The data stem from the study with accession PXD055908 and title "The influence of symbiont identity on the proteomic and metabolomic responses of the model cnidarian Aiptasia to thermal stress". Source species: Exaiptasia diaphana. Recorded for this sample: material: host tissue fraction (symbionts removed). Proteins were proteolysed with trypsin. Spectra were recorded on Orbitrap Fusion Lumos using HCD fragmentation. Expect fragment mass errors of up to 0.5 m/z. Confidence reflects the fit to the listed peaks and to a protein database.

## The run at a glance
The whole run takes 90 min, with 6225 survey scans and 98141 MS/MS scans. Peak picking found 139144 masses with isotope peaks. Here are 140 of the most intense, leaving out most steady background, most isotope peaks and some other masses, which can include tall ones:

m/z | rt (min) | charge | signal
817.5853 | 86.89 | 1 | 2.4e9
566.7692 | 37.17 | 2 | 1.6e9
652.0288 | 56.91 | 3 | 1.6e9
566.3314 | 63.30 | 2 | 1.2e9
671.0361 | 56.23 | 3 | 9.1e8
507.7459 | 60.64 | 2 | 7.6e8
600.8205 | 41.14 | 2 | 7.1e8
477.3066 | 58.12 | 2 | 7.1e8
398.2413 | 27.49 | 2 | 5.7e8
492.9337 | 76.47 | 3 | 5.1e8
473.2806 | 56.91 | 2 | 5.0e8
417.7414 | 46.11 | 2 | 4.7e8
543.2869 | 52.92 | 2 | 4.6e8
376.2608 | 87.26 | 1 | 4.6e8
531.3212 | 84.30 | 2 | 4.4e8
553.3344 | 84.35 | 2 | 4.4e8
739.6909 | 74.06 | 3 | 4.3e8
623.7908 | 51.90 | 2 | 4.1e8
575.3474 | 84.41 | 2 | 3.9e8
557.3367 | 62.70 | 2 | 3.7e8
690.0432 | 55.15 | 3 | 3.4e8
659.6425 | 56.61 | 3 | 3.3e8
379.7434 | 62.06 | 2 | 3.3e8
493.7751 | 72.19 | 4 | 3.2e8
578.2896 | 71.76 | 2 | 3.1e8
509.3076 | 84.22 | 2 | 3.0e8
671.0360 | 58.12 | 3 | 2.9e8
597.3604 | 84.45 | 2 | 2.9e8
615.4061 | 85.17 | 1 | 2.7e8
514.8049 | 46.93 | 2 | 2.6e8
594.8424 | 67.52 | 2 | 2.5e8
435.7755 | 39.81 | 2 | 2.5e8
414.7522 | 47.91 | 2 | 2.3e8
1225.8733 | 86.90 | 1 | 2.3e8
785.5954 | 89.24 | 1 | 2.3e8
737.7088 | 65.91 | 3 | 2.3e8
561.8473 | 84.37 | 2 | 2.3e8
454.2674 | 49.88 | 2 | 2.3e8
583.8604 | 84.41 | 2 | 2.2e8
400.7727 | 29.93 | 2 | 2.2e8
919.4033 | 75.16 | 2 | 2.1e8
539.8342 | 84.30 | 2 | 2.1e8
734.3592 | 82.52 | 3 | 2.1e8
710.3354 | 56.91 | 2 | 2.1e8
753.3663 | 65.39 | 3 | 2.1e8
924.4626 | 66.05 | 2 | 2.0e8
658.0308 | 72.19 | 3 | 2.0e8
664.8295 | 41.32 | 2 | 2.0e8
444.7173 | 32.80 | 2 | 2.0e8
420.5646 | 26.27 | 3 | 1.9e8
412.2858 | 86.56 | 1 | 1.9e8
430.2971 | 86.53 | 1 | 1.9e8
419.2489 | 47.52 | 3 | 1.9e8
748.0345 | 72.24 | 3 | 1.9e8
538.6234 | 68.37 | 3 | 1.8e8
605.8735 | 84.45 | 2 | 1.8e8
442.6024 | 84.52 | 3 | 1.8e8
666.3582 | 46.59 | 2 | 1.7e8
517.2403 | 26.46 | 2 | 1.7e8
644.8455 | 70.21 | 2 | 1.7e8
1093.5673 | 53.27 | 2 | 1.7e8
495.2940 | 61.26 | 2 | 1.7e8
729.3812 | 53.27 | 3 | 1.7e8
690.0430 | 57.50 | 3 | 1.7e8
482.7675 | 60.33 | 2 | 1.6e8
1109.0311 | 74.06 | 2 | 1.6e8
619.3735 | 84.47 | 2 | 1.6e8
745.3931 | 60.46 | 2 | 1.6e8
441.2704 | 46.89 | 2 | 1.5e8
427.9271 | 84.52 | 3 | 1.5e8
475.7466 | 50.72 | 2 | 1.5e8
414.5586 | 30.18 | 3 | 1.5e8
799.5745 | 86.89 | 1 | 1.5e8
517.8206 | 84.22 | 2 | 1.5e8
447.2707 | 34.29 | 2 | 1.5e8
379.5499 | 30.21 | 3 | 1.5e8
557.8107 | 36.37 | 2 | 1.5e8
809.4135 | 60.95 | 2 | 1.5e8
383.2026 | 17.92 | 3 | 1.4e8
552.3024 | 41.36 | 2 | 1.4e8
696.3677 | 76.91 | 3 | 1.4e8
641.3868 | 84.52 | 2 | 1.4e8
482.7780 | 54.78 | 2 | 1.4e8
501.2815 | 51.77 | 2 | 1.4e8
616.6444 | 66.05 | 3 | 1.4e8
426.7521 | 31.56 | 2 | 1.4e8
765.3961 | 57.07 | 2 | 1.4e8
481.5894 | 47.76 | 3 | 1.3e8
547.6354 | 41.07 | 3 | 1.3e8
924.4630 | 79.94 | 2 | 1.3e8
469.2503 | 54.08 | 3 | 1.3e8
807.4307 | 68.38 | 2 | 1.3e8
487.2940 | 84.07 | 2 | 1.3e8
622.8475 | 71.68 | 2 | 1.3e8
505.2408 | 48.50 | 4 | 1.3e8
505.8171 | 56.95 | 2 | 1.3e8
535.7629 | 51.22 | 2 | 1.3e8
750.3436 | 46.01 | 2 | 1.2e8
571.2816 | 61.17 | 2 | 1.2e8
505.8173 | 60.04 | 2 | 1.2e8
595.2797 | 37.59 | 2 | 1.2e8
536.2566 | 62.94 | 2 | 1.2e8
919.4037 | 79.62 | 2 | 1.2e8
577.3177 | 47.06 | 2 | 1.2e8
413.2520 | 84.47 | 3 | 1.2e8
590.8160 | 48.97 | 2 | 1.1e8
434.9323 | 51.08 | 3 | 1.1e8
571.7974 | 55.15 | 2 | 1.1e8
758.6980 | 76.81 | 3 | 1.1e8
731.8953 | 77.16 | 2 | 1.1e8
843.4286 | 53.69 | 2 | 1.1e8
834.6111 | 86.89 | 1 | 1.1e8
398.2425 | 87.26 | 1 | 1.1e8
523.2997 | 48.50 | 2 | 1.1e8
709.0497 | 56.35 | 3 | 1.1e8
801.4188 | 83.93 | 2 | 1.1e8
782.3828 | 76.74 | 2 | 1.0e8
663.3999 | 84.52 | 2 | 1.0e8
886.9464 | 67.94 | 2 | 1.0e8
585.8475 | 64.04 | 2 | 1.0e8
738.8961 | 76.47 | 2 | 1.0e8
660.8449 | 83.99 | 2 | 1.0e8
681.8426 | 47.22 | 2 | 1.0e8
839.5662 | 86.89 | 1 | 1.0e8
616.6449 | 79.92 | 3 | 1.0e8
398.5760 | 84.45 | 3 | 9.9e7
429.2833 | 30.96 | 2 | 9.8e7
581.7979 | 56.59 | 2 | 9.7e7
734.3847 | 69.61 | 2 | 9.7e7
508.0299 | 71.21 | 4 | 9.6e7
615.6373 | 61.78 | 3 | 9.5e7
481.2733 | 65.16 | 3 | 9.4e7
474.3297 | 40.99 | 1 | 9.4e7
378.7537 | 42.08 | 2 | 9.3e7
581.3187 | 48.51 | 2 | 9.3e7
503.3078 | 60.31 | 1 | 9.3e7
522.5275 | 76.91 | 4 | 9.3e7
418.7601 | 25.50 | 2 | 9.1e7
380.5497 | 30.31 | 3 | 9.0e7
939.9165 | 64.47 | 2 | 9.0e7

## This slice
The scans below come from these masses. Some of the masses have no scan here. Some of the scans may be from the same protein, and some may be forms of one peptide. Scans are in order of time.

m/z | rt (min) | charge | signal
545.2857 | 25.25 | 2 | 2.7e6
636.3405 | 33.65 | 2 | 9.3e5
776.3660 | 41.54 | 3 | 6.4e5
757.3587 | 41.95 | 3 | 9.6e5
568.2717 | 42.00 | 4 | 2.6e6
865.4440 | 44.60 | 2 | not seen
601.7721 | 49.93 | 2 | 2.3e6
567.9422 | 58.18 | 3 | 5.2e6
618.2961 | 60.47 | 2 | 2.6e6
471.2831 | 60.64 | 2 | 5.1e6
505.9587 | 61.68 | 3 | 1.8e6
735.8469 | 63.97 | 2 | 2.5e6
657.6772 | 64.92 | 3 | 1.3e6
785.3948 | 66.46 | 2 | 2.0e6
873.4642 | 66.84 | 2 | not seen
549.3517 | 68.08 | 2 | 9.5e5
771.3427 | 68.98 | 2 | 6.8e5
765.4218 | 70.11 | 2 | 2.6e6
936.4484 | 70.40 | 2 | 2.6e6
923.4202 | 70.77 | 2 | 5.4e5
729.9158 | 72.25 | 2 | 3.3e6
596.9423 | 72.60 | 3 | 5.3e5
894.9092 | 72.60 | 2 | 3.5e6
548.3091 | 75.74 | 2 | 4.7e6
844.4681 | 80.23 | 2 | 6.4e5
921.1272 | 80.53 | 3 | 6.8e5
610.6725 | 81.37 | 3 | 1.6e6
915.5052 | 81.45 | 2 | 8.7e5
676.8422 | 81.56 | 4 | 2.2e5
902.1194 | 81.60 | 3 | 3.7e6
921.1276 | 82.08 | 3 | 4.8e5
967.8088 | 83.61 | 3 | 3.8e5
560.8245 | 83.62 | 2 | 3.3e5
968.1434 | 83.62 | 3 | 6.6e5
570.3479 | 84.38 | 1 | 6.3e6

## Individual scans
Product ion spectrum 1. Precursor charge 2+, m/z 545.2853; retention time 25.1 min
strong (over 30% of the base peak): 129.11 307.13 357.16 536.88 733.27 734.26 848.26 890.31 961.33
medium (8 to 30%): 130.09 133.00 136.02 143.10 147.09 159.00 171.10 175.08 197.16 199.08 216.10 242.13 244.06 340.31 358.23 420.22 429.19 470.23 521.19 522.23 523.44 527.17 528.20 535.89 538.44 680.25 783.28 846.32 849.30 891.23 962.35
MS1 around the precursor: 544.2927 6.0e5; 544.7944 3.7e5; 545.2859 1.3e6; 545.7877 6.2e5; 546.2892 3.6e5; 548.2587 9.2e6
Top hit: KLDPDTIC[+57.0215]K (0.99)
Source protein: Pulmonary surfactant-associated protein B (A0A913WTI0)
Labelled peaks: 147.09 y1 +K, 307.13 y2 +C[+57.0215], 420.22 y3 +I, 521.19 y4 +T, 733.27 y6 +PD, 848.26 y7 +D, 961.33 y8 +L, 242.13 b2 +KL, 357.16 b3 +D, 783.28 b7, 129.11 y1-H2O, 734.26 y6 13C, 849.30 y7 13C, 962.35 y8 13C

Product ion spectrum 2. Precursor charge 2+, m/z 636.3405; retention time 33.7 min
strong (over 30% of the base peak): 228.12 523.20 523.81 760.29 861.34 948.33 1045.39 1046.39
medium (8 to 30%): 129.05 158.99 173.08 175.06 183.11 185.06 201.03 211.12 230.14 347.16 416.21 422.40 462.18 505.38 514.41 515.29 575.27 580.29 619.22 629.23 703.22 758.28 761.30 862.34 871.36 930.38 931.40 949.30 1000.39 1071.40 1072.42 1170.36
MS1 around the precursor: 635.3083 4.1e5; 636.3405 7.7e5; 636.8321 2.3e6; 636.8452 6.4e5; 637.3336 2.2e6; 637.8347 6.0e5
Top hit: SLAENQNVIQR (0.90)
Source protein: GrpE protein homolog (A0A913XN14)
Labelled peaks: 175.06 y1 +R, 416.21 y3 +IQ, 629.23 y5 +NV, 871.36 y7 +NQ, 1000.39 y8 +E, 1071.40 y9 +A, 201.03 b2 +SL, 183.11 b2-H2O, 173.08 a2, 1072.42 y9 13C

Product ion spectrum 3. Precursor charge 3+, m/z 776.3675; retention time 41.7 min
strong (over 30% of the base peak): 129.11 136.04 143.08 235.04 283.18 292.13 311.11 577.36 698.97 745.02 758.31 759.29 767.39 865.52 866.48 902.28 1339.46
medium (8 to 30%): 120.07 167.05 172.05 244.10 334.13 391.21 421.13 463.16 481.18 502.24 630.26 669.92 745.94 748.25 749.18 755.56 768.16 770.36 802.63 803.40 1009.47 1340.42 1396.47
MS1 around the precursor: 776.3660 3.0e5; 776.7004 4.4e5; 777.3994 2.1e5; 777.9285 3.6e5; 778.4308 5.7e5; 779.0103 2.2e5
Top hit: YFTSVPHVPGSDE[+57.0215]SHQQAQR (0.15); YFTSVPHVPGSD[+57.0215]ESHQQAQR (0.15); YFTSVPH[+57.0215]VPGSDESHQQAQR (0.05)
The doubt is over which residue is modified.
Source protein: Aminopeptidase NAALADL1 (A0A913YRL4), if the peptide is right
Labelled peaks, taking the likeliest candidate: 502.24 y4, 630.26 y5 +Q, 767.39 y6 +H, 1396.47 y12, 698.97 y12²⁺, 748.25 y13²⁺ +V, 865.52 y15²⁺ +PH, 577.36 y15³⁺, 1009.47 y18²⁺ +TSV, 311.11 b2 +YF, 481.18 b4-H2O, 283.18 a2, 770.36 precursor-H2O³⁺, 120.07 imm. F, 136.04 imm. Y

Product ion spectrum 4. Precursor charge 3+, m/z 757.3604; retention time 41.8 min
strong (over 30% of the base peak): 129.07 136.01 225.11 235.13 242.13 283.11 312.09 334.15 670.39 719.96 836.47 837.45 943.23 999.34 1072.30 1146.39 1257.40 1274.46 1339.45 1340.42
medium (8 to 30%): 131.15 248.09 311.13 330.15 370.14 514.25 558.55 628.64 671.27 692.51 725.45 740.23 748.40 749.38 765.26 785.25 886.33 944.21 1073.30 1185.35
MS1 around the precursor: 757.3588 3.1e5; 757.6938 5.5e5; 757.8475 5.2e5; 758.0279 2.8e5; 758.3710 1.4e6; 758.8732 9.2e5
Top hit: YFTSVPHVPGSDESHQQAQR (0.90)
Source protein: Aminopeptidase NAALADL1 (A0A913YRL4)
Labelled peaks: 1185.35 y10, 1339.45 y12 +PG, 670.39 y12²⁺, 719.96 y13²⁺ +V, 558.55 y15³⁺ +PH, 886.33 y16²⁺ +V, 311.13 b2 +YF, 749.38 y6-H2O, 283.11 a2, 136.01 imm. Y, 1340.42 y12 13C

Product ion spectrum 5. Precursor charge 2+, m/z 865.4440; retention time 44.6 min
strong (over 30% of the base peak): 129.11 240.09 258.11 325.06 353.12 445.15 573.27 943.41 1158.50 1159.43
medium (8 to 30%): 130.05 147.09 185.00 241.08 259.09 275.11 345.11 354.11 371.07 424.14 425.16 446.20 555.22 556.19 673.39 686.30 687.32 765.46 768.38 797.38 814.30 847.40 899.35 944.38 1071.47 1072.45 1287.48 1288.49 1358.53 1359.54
Top hit: EQIAESQEQIQGLQK isolated at M+1 (0.99)
Source protein: Uncharacterized protein (A0A913X2C6)
Labelled peaks: 147.09 y1 +K, 275.11 y2 +Q, 445.15 y4 +GL, 573.27 y5 +Q, 686.30 y6 +I, 814.30 y7 +Q, 943.41 y8 +E, 1071.47 y9 +Q, 1158.50 y10 +S, 1287.48 y11 +E, 1358.53 y12 +A, 258.11 b2 +EQ, 371.07 b3 +I, 555.22 y5-H2O, 556.19 y5-NH3, 797.38 y7-NH3, 240.09 b2-H2O, 353.12 b3-H2O, 424.14 b4-H2O, 129.11 y1-H2O or y2-H2O²⁺, 446.20 y4 13C, 944.38 y8 13C, 1159.43 y10 13C, 1288.49 y11 13C, 1359.54 y12 13C

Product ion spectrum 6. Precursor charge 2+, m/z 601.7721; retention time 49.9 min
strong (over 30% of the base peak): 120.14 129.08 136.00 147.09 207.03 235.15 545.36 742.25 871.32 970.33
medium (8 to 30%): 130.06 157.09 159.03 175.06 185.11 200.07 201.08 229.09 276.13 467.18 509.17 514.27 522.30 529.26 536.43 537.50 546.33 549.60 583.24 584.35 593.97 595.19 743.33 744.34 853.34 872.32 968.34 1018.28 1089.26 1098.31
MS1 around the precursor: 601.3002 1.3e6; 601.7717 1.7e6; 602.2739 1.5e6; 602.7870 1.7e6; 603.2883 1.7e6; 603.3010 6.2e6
Top hit: none found

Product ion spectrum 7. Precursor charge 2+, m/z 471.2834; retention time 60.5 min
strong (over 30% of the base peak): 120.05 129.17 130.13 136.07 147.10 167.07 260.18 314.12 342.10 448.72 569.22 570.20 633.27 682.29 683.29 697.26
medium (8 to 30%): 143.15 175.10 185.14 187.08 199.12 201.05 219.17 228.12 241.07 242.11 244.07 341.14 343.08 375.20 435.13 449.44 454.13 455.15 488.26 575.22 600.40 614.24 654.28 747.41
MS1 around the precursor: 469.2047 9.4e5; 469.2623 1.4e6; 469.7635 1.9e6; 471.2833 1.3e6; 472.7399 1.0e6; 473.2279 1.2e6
Top hit: H[+57.0215]FLNLLK (0.75); [+57.0215]-HFLNLLK (0.10)
The doubt is over which residue is modified.
Source protein: Aminopeptidase NAALADL1 (A0A913YRL4)
Labelled peaks, taking the likeliest candidate: 147.10 y1 +K, 260.18 y2 +L, 244.07 y4²⁺ +NL, 600.40 y5 +L, 747.41 y6 +F, 342.10 b2 +H[+57.0215]F, 455.15 b3 +L, 569.22 b4 +N, 682.29 b5 +L, 242.11 y2-H2O, 167.07 a1, 314.12 a2, 654.28 a5, 120.05 imm. F, 570.20 b4 13C, 683.29 b5 13C

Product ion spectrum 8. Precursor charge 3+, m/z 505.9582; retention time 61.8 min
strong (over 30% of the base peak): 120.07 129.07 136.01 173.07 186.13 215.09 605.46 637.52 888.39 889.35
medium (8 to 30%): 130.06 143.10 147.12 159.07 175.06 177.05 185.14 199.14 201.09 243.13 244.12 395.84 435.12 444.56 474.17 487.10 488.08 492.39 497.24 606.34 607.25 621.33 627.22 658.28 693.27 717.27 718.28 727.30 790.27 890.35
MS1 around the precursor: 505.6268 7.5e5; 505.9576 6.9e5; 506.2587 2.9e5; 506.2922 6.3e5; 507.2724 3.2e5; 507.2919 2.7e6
Top hit: IETVGKPAIGDFLR (0.65)
Source protein: Dipeptidyl peptidase 3 (A0A913WP33), if the peptide is right
Labelled peaks: 175.06 y1 +R, 435.12 y3 +FL, 607.25 y5 +GD, 888.39 y8 +PAI, 444.56 y8²⁺, 637.52 y12²⁺, 243.13 b2 +IE, 215.09 a2, 120.07 imm. F, 889.35 y8 13C

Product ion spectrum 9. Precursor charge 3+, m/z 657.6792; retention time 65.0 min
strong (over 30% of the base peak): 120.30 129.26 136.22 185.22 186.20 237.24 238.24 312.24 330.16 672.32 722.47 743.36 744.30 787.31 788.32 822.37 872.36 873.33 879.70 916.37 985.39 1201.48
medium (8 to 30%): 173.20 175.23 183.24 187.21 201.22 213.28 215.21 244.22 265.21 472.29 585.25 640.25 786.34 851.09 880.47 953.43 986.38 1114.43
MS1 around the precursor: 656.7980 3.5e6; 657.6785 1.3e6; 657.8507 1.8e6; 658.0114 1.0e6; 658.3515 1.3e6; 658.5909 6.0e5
Top hit: VLDSLGDANAVQAALDDKR (0.90)
Source protein: Uncharacterized protein (A0A913YB80)
Labelled peaks: 175.23 y1 +R, 916.37 y8, 722.47 y14²⁺, 822.37 y16²⁺ +SL, 879.70 y17²⁺ +D, 213.28 b2 +VL, 585.25 b6, 185.22 a2

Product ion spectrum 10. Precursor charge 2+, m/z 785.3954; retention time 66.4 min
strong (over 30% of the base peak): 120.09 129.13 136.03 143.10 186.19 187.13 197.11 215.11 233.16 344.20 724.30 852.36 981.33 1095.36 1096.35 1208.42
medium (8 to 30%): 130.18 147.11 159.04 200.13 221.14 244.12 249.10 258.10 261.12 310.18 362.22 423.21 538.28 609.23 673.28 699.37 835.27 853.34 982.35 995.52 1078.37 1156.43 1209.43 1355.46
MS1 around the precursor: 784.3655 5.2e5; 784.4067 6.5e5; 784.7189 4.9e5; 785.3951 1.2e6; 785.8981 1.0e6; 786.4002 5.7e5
Top hit: ITFLNEQDADLYK (0.99)
Source protein: Dipeptidyl peptidase 3 (A0A913WP33)
Labelled peaks: 147.11 y1 +K, 310.18 y2 +Y, 423.21 y3 +L, 538.28 y4 +D, 609.23 y5 +A, 724.30 y6 +D, 852.36 y7 +Q, 981.33 y8 +E, 1095.36 y9 +N, 1208.42 y10 +L, 1355.46 y11 +F, 215.11 b2 +IT, 362.22 b3 +F, 129.13 y1-H2O, 835.27 y7-NH3, 1078.37 y9-NH3, 197.11 b2-H2O, 344.20 b3-H2O, 187.13 a2, 120.09 imm. F, 136.03 imm. Y, 853.34 y7 13C, 982.35 y8 13C, 1096.35 y9 13C, 1209.43 y10 13C

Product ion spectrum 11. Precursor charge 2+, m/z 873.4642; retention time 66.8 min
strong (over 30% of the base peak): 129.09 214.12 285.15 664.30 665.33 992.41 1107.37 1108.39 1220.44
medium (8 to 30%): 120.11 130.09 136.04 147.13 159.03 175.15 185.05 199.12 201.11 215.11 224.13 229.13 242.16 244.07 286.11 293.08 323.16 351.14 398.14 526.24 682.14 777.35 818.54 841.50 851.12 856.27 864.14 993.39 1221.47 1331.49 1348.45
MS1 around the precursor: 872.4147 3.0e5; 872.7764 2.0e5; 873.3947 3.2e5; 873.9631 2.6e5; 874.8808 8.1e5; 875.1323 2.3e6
Top hit: VNAIQIDSQIPGSTFR (0.99)
Source protein: Uncharacterized protein (A0A913YB80)
Labelled peaks: 175.15 y1 +R, 664.30 y6, 777.35 y7 +I, 992.41 y9 +SQ, 1107.37 y10 +D, 1220.44 y11 +I, 1348.45 y12 +Q, 214.12 b2 +VN, 285.15 b3 +A, 398.14 b4 +I, 526.24 b5 +Q, 841.50 b8 +IDS, 1331.49 y12-NH3, 120.11 imm. F, 665.33 y6 13C, 993.39 y9 13C, 1108.39 y10 13C, 1221.47 y11 13C

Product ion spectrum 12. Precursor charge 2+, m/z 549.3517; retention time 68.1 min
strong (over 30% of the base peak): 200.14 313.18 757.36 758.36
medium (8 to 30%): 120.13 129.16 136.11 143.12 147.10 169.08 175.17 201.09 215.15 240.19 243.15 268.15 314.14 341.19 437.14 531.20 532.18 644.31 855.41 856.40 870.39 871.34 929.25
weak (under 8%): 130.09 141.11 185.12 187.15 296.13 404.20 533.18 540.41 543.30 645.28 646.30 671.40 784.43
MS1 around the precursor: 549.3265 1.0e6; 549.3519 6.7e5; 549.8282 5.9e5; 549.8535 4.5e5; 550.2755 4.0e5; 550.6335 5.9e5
Top hit: LEALQVLIAK (0.99)
Source protein: Uncharacterized protein (A0A913YB80)
Labelled peaks: 147.10 y1 +K, 543.30 y5, 671.40 y6 +Q, 784.43 y7 +L, 855.41 y8 +A, 243.15 b2 +LE, 129.16 y1-H2O, 200.14 y2-H2O, 313.18 y3-H2O, 296.13 b3-H2O, 215.15 a2, 540.41 precursor-H2O²⁺, 856.40 y8 13C

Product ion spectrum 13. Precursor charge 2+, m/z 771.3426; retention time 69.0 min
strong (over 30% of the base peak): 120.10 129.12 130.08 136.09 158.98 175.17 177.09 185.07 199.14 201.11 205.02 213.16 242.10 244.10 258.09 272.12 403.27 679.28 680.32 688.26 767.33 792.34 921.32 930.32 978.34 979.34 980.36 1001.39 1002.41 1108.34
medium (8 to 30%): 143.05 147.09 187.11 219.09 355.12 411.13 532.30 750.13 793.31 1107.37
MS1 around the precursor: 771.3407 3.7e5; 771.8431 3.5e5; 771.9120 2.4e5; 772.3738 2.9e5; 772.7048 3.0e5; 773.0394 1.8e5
Top hit: GFDDEGEIFEVER (0.99)
Source protein: Chromo domain-containing protein (A0A913XWT1)
Labelled peaks: 175.17 y1 +R, 403.27 y3 +VE, 532.30 y4 +E, 679.28 y5 +F, 792.34 y6 +I, 921.32 y7 +E, 978.34 y8 +G, 1107.37 y9 +E, 205.02 b2 +GF, 750.13 b7, 187.11 b2-H2O, 177.09 a2, 120.10 imm. F, 793.31 y6 13C, 979.34 y8 13C

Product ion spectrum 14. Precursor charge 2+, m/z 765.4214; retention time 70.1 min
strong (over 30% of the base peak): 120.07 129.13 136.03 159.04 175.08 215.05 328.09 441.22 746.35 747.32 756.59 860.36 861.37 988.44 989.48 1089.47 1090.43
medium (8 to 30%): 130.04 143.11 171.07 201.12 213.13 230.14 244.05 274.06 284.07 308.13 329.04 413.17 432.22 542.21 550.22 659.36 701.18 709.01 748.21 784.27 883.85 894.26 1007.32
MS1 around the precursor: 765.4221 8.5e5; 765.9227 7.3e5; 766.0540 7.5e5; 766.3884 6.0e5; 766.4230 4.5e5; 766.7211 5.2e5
Top hit: [+42.0106]-AVDLTKNPVFVER (0.99)
Source protein: EF-hand domain-containing protein (A0A913XE29)
Labelled peaks: 175.08 y1 +R, 550.22 y4 +FVE, 746.35 y6 +PV, 860.36 y7 +N, 988.44 y8 +K, 1089.47 y9 +T, 659.36 y11²⁺ +DL, 709.01 y12²⁺ +V, 213.13 b2 +[+42.0106]-AV, 328.09 b3 +D, 441.22 b4 +L, 542.21 b5 +T, 784.27 b7 +KN, 413.17 a4, 756.59 precursor-H2O²⁺, 120.07 imm. F, 747.32 y6 13C, 861.37 y7 13C, 989.48 y8 13C, 1090.43 y9 13C

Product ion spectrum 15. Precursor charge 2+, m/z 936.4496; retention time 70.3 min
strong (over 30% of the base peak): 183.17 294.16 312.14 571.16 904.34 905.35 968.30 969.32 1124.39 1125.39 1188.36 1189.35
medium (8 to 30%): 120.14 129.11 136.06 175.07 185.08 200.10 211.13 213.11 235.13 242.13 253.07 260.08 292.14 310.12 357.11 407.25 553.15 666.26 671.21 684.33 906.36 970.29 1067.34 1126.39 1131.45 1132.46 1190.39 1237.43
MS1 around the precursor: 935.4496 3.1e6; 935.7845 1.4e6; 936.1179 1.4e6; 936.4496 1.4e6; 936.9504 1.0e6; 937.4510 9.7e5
Top hit: SGDPLTIGYPSIEGM[+15.9949]YR (0.99)
Source protein: Aminopeptidase NAALADL1 (A0A913YRL4)
Labelled peaks: 175.07 y1 +R, 671.21 y5, 968.30 y8 +PSI, 1131.45 y9 +Y, 1188.36 y10 +G, 260.08 b3 +SGD, 357.11 b4 +P, 571.16 b6 +LT, 684.33 b7 +I, 904.34 b9 +GY, 242.13 b3-H2O, 553.15 b6-H2O, 666.26 b7-H2O, 136.06 imm. Y, 905.35 b9 13C, 969.32 y8 13C, 1132.46 y9 13C, 1189.35 y10 13C

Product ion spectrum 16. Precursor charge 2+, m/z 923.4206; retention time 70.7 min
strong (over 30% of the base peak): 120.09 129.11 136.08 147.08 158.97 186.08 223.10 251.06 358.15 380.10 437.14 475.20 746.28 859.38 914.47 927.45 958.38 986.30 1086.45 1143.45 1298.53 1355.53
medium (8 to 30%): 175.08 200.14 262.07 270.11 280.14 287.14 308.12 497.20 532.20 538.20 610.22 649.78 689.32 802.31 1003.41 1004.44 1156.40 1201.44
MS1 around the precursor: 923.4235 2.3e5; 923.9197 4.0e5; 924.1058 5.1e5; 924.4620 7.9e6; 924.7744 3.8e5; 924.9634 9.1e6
Top hit: QAFNDNGIDFE[+57.0215]YLDK (0.50); QAFNDNGID[+57.0215]FEYLDK (0.20)
The doubt is over which residue is modified.
Source protein: Aminopeptidase NAALADL1 (A0A913YRL4), if the peptide is right
Labelled peaks, taking the likeliest candidate: 147.08 y1 +K, 262.07 y2 +D, 538.20 y4 +YL, 986.30 y7 +DFE[+57.0215], 1156.40 y9 +GI, 859.38 y14²⁺, 200.14 b2 +QA, 129.11 y1-H2O, 914.47 precursor-H2O²⁺, 120.09 imm. F, 136.08 imm. Y

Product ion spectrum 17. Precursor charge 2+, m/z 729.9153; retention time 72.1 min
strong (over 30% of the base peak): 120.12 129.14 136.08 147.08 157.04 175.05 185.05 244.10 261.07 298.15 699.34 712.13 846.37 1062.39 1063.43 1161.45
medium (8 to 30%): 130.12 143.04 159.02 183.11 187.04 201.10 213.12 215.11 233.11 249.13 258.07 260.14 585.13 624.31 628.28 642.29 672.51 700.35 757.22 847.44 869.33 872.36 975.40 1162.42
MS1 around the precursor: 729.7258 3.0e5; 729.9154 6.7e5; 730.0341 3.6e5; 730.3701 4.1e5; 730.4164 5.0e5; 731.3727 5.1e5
Top hit: AILVSEFGGPEVLK (0.99)
Source protein: Enoyl reductase (ER) domain-containing protein (A0A913XLA6)
Labelled peaks: 147.08 y1 +K, 260.14 y2 +L, 642.29 y6, 699.34 y7 +G, 846.37 y8 +F, 975.40 y9 +E, 1062.39 y10 +S, 1161.45 y11 +V, 185.05 b2 +AI, 298.15 b3 +L, 624.31 y6-H2O, 157.04 a2, 585.13 y5 or a6, 120.12 imm. F, 700.35 y7 13C, 847.44 y8 13C, 1063.43 y10 13C, 1162.42 y11 13C

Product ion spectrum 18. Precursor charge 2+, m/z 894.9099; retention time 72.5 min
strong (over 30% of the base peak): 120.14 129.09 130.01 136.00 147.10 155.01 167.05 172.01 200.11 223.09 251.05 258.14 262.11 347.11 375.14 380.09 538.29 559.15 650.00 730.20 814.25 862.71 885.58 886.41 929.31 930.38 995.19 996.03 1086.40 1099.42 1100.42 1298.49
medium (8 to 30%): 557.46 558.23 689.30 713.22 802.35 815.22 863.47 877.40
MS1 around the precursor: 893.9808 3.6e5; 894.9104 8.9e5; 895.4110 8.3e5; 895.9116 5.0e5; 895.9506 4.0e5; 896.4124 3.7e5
Top hit: QAFNDNGIDFEYLDK (0.99)
Source protein: Aminopeptidase NAALADL1 (A0A913YRL4)
Labelled peaks: 147.10 y1 +K, 262.11 y2 +D, 375.14 y3 +L, 538.29 y4 +Y, 814.25 y6 +FE, 929.31 y7 +D, 1099.42 y9 +GI, 200.11 b2 +QA, 347.11 b3 +F, 129.09 y1-H2O, 558.23 b5-H2O, 559.15 b5-NH3, 172.01 a2, 713.22 y12-H2O²⁺ or y12-NH3²⁺, 885.58 precursor-H2O²⁺, 120.14 imm. F, 136.00 imm. Y, 930.38 y7 13C, 1100.42 y9 13C

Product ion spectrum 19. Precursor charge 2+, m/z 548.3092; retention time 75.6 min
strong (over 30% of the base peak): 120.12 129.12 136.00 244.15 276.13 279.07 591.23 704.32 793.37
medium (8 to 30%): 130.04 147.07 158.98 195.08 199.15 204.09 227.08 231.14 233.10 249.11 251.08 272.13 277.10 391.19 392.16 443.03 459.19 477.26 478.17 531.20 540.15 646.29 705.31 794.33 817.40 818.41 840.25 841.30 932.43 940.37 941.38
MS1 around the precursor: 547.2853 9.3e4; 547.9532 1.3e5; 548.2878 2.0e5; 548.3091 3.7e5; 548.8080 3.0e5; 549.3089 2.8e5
Top hit: YDILLSFPK (0.99)
Source protein: Aminopeptidase NAALADL1 (A0A913YRL4)
Labelled peaks: 147.07 y1 +K, 244.15 y2 +P, 391.19 y3 +F, 478.17 y4 +S, 591.23 y5 +L, 704.32 y6 +L, 817.40 y7 +I, 932.43 y8 +D, 279.07 b2 +YD, 392.16 b3 +I, 705.31 b6 +LLS, 129.12 y1-H2O, 227.08 y2-NH3, 251.08 a2, 120.12 imm. F, 818.41 y7 13C

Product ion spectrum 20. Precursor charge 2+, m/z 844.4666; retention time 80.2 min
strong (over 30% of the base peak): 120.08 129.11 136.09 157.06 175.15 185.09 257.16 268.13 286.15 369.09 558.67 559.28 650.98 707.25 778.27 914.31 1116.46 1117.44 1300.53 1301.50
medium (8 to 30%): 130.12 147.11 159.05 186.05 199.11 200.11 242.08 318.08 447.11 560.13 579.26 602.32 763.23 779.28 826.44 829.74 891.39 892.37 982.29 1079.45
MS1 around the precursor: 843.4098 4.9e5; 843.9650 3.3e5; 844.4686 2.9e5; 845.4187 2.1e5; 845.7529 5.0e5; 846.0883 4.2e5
Top hit: AITTPSPQIAQWFVK isolated at M+1 (0.99)
Source protein: Uncharacterized protein (A0A913YB80)
Labelled peaks: 147.11 y1 +K, 579.26 y4 +WFV, 707.25 y5 +Q, 778.27 y6 +A, 891.39 y7 +I, 1116.46 y9 +PQ, 559.28 y9²⁺, 602.32 y10²⁺ +S, 1300.53 y11 +P, 650.98 y11²⁺, 185.09 b2 +AI, 286.15 b3 +T, 129.11 y1-H2O, 268.13 b3-H2O, 369.09 b4-H2O, 157.06 a2, 120.08 imm. F, 159.05 imm. W, 1117.44 y9 13C, 1301.50 y11 13C

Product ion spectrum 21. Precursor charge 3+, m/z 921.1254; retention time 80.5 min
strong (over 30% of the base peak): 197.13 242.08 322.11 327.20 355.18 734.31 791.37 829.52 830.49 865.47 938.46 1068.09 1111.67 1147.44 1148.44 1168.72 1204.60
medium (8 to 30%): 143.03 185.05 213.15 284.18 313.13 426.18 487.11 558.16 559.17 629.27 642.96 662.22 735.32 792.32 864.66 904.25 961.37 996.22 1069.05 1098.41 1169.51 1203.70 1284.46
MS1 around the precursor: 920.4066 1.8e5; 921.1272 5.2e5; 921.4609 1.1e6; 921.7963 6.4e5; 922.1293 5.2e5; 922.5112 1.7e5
Top hit: AAVLANSGSDFAPIYHGEGIPSID[+57.0215]FR (0.50); AAVLANSGSDFAPIYHGE[+57.0215]GIPSIDFR (0.20)
The doubt is over which residue is modified.
Source protein: Aminopeptidase NAALADL1 (A0A913YRL4), if the peptide is right
Labelled peaks, taking the likeliest candidate: 322.11 y2 +FR, 791.37 y6, 961.37 y8 +GI, 1147.44 y10 +GE, 1284.46 y11 +H, 642.96 y11²⁺, 829.52 y14²⁺ +PIY, 864.66 y15²⁺ +A, 938.46 y16²⁺ +F, 996.22 y17²⁺ +D, 1068.09 y19²⁺ +GS, 1111.67 y20²⁺ +S, 1168.72 y21²⁺ +N, 143.03 b2 +AA, 242.08 b3 +V, 355.18 b4 +L, 426.18 b5 +A, 327.20 a4, 792.32 y6 13C, 1148.44 y10 13C

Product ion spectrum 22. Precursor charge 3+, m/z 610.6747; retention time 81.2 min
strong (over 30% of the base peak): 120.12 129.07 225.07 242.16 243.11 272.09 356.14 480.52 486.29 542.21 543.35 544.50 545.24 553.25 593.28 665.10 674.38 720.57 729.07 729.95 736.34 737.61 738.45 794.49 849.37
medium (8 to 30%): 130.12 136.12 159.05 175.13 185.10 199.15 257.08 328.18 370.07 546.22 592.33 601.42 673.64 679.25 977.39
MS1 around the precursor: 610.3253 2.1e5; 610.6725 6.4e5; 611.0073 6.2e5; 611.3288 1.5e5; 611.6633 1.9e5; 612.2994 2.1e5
Top hit: [+42.0106]-SLIQQIQQLGHPAQAR (0.99)
Source protein: Uncharacterized protein (A0A913X4E5)
Labelled peaks: 175.13 y1 +R, 542.21 y5, 679.25 y6 +H, 736.34 y7 +G, 849.37 y8 +L, 977.39 y9 +Q, 553.25 y10²⁺ +Q, 673.64 y12²⁺ +QI, 737.61 y13²⁺ +Q, 794.49 y14²⁺ +I, 243.11 b2 +[+42.0106]-SL, 356.14 b3 +I, 729.07 b13²⁺, 601.42 y11-NH3²⁺, 225.07 b2-H2O, 328.18 a3, 543.35 y5 13C

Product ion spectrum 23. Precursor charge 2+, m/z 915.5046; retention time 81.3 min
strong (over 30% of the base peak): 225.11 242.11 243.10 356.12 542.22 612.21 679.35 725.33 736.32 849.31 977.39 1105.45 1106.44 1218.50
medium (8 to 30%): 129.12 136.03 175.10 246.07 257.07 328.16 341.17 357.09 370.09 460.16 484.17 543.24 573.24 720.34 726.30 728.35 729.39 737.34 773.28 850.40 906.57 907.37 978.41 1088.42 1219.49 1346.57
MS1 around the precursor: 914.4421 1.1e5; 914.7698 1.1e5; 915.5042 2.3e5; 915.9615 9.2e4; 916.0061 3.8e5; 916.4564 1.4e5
Same neutral mass as scan 22, at another charge and at about the same time. Recurring here: scan 22's b3, y1, y5, y6, y7, y8 and y9.
Top hit: [+42.0106]-SLIQQIQQLGHPAQAR (0.99)
Source protein: Uncharacterized protein (A0A913X4E5)
Labelled peaks: 175.10 y1 +R, 246.07 y2 +A, 542.22 y5 +PAQ, 679.35 y6 +H, 736.32 y7 +G, 849.31 y8 +L, 977.39 y9 +Q, 1105.45 y10 +Q, 1218.50 y11 +I, 1346.57 y12 +Q, 356.12 b3 +[+42.0106]-SLI, 484.17 b4 +Q, 612.21 b5 +Q, 725.33 b6 +I, 1088.42 y10-NH3, 225.11 b2-H2O, 328.16 a3, 906.57 precursor-H2O²⁺, 543.24 y5 13C, 726.30 b6 13C, 737.34 y7 13C, 850.40 y8 13C, 978.41 y9 13C, 1106.44 y10 13C, 1219.49 y11 13C

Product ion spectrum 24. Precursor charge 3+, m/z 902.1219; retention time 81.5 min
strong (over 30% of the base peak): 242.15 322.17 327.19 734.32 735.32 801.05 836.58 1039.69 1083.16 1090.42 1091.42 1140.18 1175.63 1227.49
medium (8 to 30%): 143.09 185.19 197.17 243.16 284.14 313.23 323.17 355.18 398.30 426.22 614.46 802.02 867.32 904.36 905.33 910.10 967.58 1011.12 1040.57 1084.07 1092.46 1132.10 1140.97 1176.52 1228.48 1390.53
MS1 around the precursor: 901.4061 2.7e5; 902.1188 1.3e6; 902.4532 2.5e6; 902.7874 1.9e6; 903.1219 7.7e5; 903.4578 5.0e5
Top hit: AAVLANSGSDFAPIYHGEGIPSIDFR (0.99)
Source protein: Aminopeptidase NAALADL1 (A0A913YRL4)
Labelled peaks: 322.17 y2 +FR, 734.32 y6, 904.36 y8 +GI, 1090.42 y10 +GE, 1227.49 y11 +H, 614.46 y11²⁺, 1390.53 y12 +Y, 801.05 y14²⁺ +PI, 910.10 y16²⁺ +FA, 967.58 y17²⁺ +D, 1011.12 y18²⁺ +S, 1039.69 y19²⁺ +G, 1083.16 y20²⁺ +S, 1140.18 y21²⁺ +N, 1175.63 y22²⁺ +A, 143.09 b2 +AA, 242.15 b3 +V, 355.18 b4 +L, 426.22 b5 +A, 327.19 a4, 398.30 a5, 836.58 y15²⁺ or b17²⁺, 735.32 y6 13C, 905.33 y8 13C, 1091.42 y10 13C, 1228.48 y11 13C

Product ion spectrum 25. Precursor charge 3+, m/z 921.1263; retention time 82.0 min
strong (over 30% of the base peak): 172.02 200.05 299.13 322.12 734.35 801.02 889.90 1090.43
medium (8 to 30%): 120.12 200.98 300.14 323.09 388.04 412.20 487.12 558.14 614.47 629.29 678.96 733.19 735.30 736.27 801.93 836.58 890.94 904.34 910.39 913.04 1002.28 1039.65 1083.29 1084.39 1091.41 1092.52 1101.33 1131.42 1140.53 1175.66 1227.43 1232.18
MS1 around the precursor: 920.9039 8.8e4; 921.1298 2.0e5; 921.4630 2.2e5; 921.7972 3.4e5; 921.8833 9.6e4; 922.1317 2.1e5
Relative to scan 24, this peptide measures about 57.01 Da heavier. The peaks in common include that scan's y11, y11²⁺, y14²⁺, y16²⁺, y19²⁺, y20²⁺, y21²⁺ and y22²⁺. Moved by the same mass: that scan's b2 to 200.05, b3 to 299.13, b4 to 412.20.
Top hit: [+57.0215]-AAVLANSGSDFAPIYHGEGIPSIDFR (0.70)
Source protein: Aminopeptidase NAALADL1 (A0A913YRL4), if the peptide is right
Labelled peaks: 322.12 y2 +FR, 734.35 y6, 904.34 y8 +GI, 1227.43 y11 +HGE, 614.47 y11²⁺, 801.02 y14²⁺ +PIY, 558.14 y15³⁺ +A, 910.39 y16²⁺ +F, 1039.65 y19²⁺ +GSD, 1083.29 y20²⁺ +S, 1140.53 y21²⁺ +N, 1175.66 y22²⁺ +A, 1232.18 y23²⁺ +L, 200.05 b2 +[+57.0215]-AA, 299.13 b3 +V, 412.20 b4 +L, 172.02 a2, 836.58 y15²⁺ or b16²⁺, 1090.43 b11 or y10, 120.12 imm. F, 735.30 y6 13C

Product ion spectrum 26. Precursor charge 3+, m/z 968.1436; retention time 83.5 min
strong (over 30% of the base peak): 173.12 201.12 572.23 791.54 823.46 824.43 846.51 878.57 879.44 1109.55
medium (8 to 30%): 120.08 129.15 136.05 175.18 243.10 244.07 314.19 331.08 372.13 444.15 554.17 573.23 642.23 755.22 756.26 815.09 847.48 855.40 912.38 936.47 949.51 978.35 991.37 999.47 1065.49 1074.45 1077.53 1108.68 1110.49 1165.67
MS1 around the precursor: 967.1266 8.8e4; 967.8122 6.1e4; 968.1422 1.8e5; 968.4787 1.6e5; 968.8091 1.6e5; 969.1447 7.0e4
Top hit: SLIEEISDQLQPADSHM[+15.9949]NFQGVVTAR isolated at M+1 (0.90)
Source protein: Uncharacterized protein (A0A913X4E5)
Labelled peaks: 175.18 y1 +R, 991.37 y9, 823.46 y15²⁺, 1065.49 y19²⁺, 1165.67 y21²⁺ +IS, 201.12 b2 +SL, 314.19 b3 +I, 572.23 b5 +EE, 444.15 b8²⁺ +ISD, 878.57 y16-H2O²⁺, 554.17 b5-H2O, 1077.53 b19-H2O²⁺, 173.12 a2, 999.47 y18-NH3²⁺ or y18-H2O²⁺, 120.08 imm. F

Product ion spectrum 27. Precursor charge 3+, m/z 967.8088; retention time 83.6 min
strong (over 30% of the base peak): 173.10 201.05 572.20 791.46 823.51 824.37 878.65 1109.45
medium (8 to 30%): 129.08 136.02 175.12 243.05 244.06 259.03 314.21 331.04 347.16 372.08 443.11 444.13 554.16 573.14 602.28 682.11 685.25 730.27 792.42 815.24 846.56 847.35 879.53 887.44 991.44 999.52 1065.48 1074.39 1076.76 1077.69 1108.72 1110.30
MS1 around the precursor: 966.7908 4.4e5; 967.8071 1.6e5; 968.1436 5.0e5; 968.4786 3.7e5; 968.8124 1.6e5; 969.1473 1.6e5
Top hit: SLIEEISDQLQPADSHM[+15.9949]NFQGVVTAR (0.99)
Source protein: Uncharacterized protein (A0A913X4E5)
Labelled peaks: 175.12 y1 +R, 347.16 y3 +TA, 602.28 y6 +GVV, 730.27 y7 +Q, 991.44 y9 +NF, 682.11 y12²⁺ +SHM[+15.9949], 823.51 y15²⁺ +PAD, 1065.48 y19²⁺, 1109.45 y20²⁺ +S, 201.05 b2 +SL, 314.21 b3 +I, 443.11 b4 +E, 572.20 b5 +E, 685.25 b6 +I, 554.16 b5-H2O, 1077.69 b19-H2O²⁺, 173.10 a2, 887.44 b8 or y16²⁺, 573.14 b5 13C

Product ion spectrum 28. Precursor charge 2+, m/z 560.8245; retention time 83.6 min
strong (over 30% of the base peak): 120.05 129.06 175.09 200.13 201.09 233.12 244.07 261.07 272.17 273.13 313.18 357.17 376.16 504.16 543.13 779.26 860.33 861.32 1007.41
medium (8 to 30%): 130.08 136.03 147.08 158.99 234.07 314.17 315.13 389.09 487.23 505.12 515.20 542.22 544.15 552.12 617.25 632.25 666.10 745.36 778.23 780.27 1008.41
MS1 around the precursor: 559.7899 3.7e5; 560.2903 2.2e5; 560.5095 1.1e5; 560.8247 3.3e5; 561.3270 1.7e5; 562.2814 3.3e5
Top hit: LFDLQFLPK (0.99)
Source protein: Uncharacterized protein (A0A913YB80)
Labelled peaks: 147.08 y1 +K, 244.07 y2 +P, 357.17 y3 +L, 504.16 y4 +F, 632.25 y5 +Q, 745.36 y6 +L, 860.33 y7 +D, 1007.41 y8 +F, 261.07 b2 +LF, 376.16 b3 +D, 617.25 b5 +LQ, 129.06 y1-H2O, 487.23 y4-NH3, 233.12 a2, 120.05 imm. F, 505.12 y4 13C, 861.32 y7 13C, 1008.41 y8 13C

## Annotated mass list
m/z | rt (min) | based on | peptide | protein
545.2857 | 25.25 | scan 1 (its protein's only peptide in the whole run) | KLDPDTIC[+57.0215]K | Pulmonary surfactant-associated protein B (A0A913WTI0) (rests on one peptide)
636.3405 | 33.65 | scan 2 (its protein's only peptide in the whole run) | SLAENQNVIQR | GrpE protein homolog (A0A913XN14) (rests on one peptide)
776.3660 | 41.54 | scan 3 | YFTSVPHVPGSDE[+57.0215]SHQQAQR (only a guess) | Aminopeptidase NAALADL1 (A0A913YRL4), if the peptide is right
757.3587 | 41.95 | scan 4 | YFTSVPHVPGSDESHQQAQR | Aminopeptidase NAALADL1 (A0A913YRL4)
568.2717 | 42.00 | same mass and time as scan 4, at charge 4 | YFTSVPHVPGSDESHQQAQR | Aminopeptidase NAALADL1 (A0A913YRL4)
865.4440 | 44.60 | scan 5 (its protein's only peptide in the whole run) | EQIAESQEQIQGLQK isolated at M+1 | Uncharacterized protein (A0A913X2C6) (rests on one peptide)
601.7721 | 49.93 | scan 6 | unknown | -
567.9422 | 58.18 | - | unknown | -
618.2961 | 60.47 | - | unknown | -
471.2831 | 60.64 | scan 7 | H[+57.0215]FLNLLK (site uncertain) | Aminopeptidase NAALADL1 (A0A913YRL4)
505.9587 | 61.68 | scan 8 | IETVGKPAIGDFLR (uncertain) | Dipeptidyl peptidase 3 (A0A913WP33), if the peptide is right
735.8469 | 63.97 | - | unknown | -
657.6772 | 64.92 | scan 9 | VLDSLGDANAVQAALDDKR | Uncharacterized protein (A0A913YB80)
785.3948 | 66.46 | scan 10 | ITFLNEQDADLYK | Dipeptidyl peptidase 3 (A0A913WP33)
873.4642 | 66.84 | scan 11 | VNAIQIDSQIPGSTFR | Uncharacterized protein (A0A913YB80)
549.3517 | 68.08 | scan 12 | LEALQVLIAK | Uncharacterized protein (A0A913YB80)
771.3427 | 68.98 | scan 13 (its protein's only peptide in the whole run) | GFDDEGEIFEVER | Chromo domain-containing protein (A0A913XWT1) (rests on one peptide)
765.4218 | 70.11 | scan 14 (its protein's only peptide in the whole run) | [+42.0106]-AVDLTKNPVFVER | EF-hand domain-containing protein (A0A913XE29) (rests on one peptide)
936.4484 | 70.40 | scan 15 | SGDPLTIGYPSIEGM[+15.9949]YR | Aminopeptidase NAALADL1 (A0A913YRL4)
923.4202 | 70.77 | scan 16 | QAFNDNGIDFE[+57.0215]YLDK (uncertain) | Aminopeptidase NAALADL1 (A0A913YRL4), if the peptide is right
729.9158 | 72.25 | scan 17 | AILVSEFGGPEVLK | Enoyl reductase (ER) domain-containing protein (A0A913XLA6)
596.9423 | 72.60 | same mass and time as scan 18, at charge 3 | QAFNDNGIDFEYLDK | Aminopeptidase NAALADL1 (A0A913YRL4)
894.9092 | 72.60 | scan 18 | QAFNDNGIDFEYLDK | Aminopeptidase NAALADL1 (A0A913YRL4)
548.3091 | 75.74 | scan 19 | YDILLSFPK | Aminopeptidase NAALADL1 (A0A913YRL4)
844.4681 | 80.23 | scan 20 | AITTPSPQIAQWFVK isolated at M+1 | Uncharacterized protein (A0A913YB80)
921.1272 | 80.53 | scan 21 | AAVLANSGSDFAPIYHGEGIPSID[+57.0215]FR (only a guess) | Aminopeptidase NAALADL1 (A0A913YRL4), if the peptide is right
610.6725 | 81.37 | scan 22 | [+42.0106]-SLIQQIQQLGHPAQAR | Uncharacterized protein (A0A913X4E5)
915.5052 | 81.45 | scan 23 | [+42.0106]-SLIQQIQQLGHPAQAR | Uncharacterized protein (A0A913X4E5)
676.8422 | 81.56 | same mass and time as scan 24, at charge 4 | AAVLANSGSDFAPIYHGEGIPSIDFR | Aminopeptidase NAALADL1 (A0A913YRL4)
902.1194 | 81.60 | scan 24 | AAVLANSGSDFAPIYHGEGIPSIDFR | Aminopeptidase NAALADL1 (A0A913YRL4)
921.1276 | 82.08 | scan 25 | [+57.0215]-AAVLANSGSDFAPIYHGEGIPSIDFR (uncertain) | Aminopeptidase NAALADL1 (A0A913YRL4), if the peptide is right
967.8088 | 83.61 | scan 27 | SLIEEISDQLQPADSHM[+15.9949]NFQGVVTAR | Uncharacterized protein (A0A913X4E5)
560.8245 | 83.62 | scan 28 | LFDLQFLPK | Uncharacterized protein (A0A913YB80)
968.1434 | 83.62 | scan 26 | SLIEEISDQLQPADSHM[+15.9949]NFQGVVTAR isolated at M+1 | Uncharacterized protein (A0A913X4E5)
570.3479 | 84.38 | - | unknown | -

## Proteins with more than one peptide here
- Scans 4, 7, 15, 18, 19 and 24: 6 peptides of Aminopeptidase NAALADL1 (A0A913YRL4). These scans cover residues 25-44, 62-70, 213-229, 252-258, 421-446 and 527-541 of its 654 residues. Scans 3, 16, 21 and 25 may belong here too.
- Scans 9, 11, 12, 20 and 28: 5 peptides of Uncharacterized protein (A0A913YB80). These scans cover residues 351-360, 1709-1717, 2722-2737, 2823-2841 and 3227-3241 of its 3248 residues.
- Scans 22, 23, 26 and 27: 2 peptides of Uncharacterized protein (A0A913X4E5). These scans cover residues 2-17 and 66-91 of its 200 residues.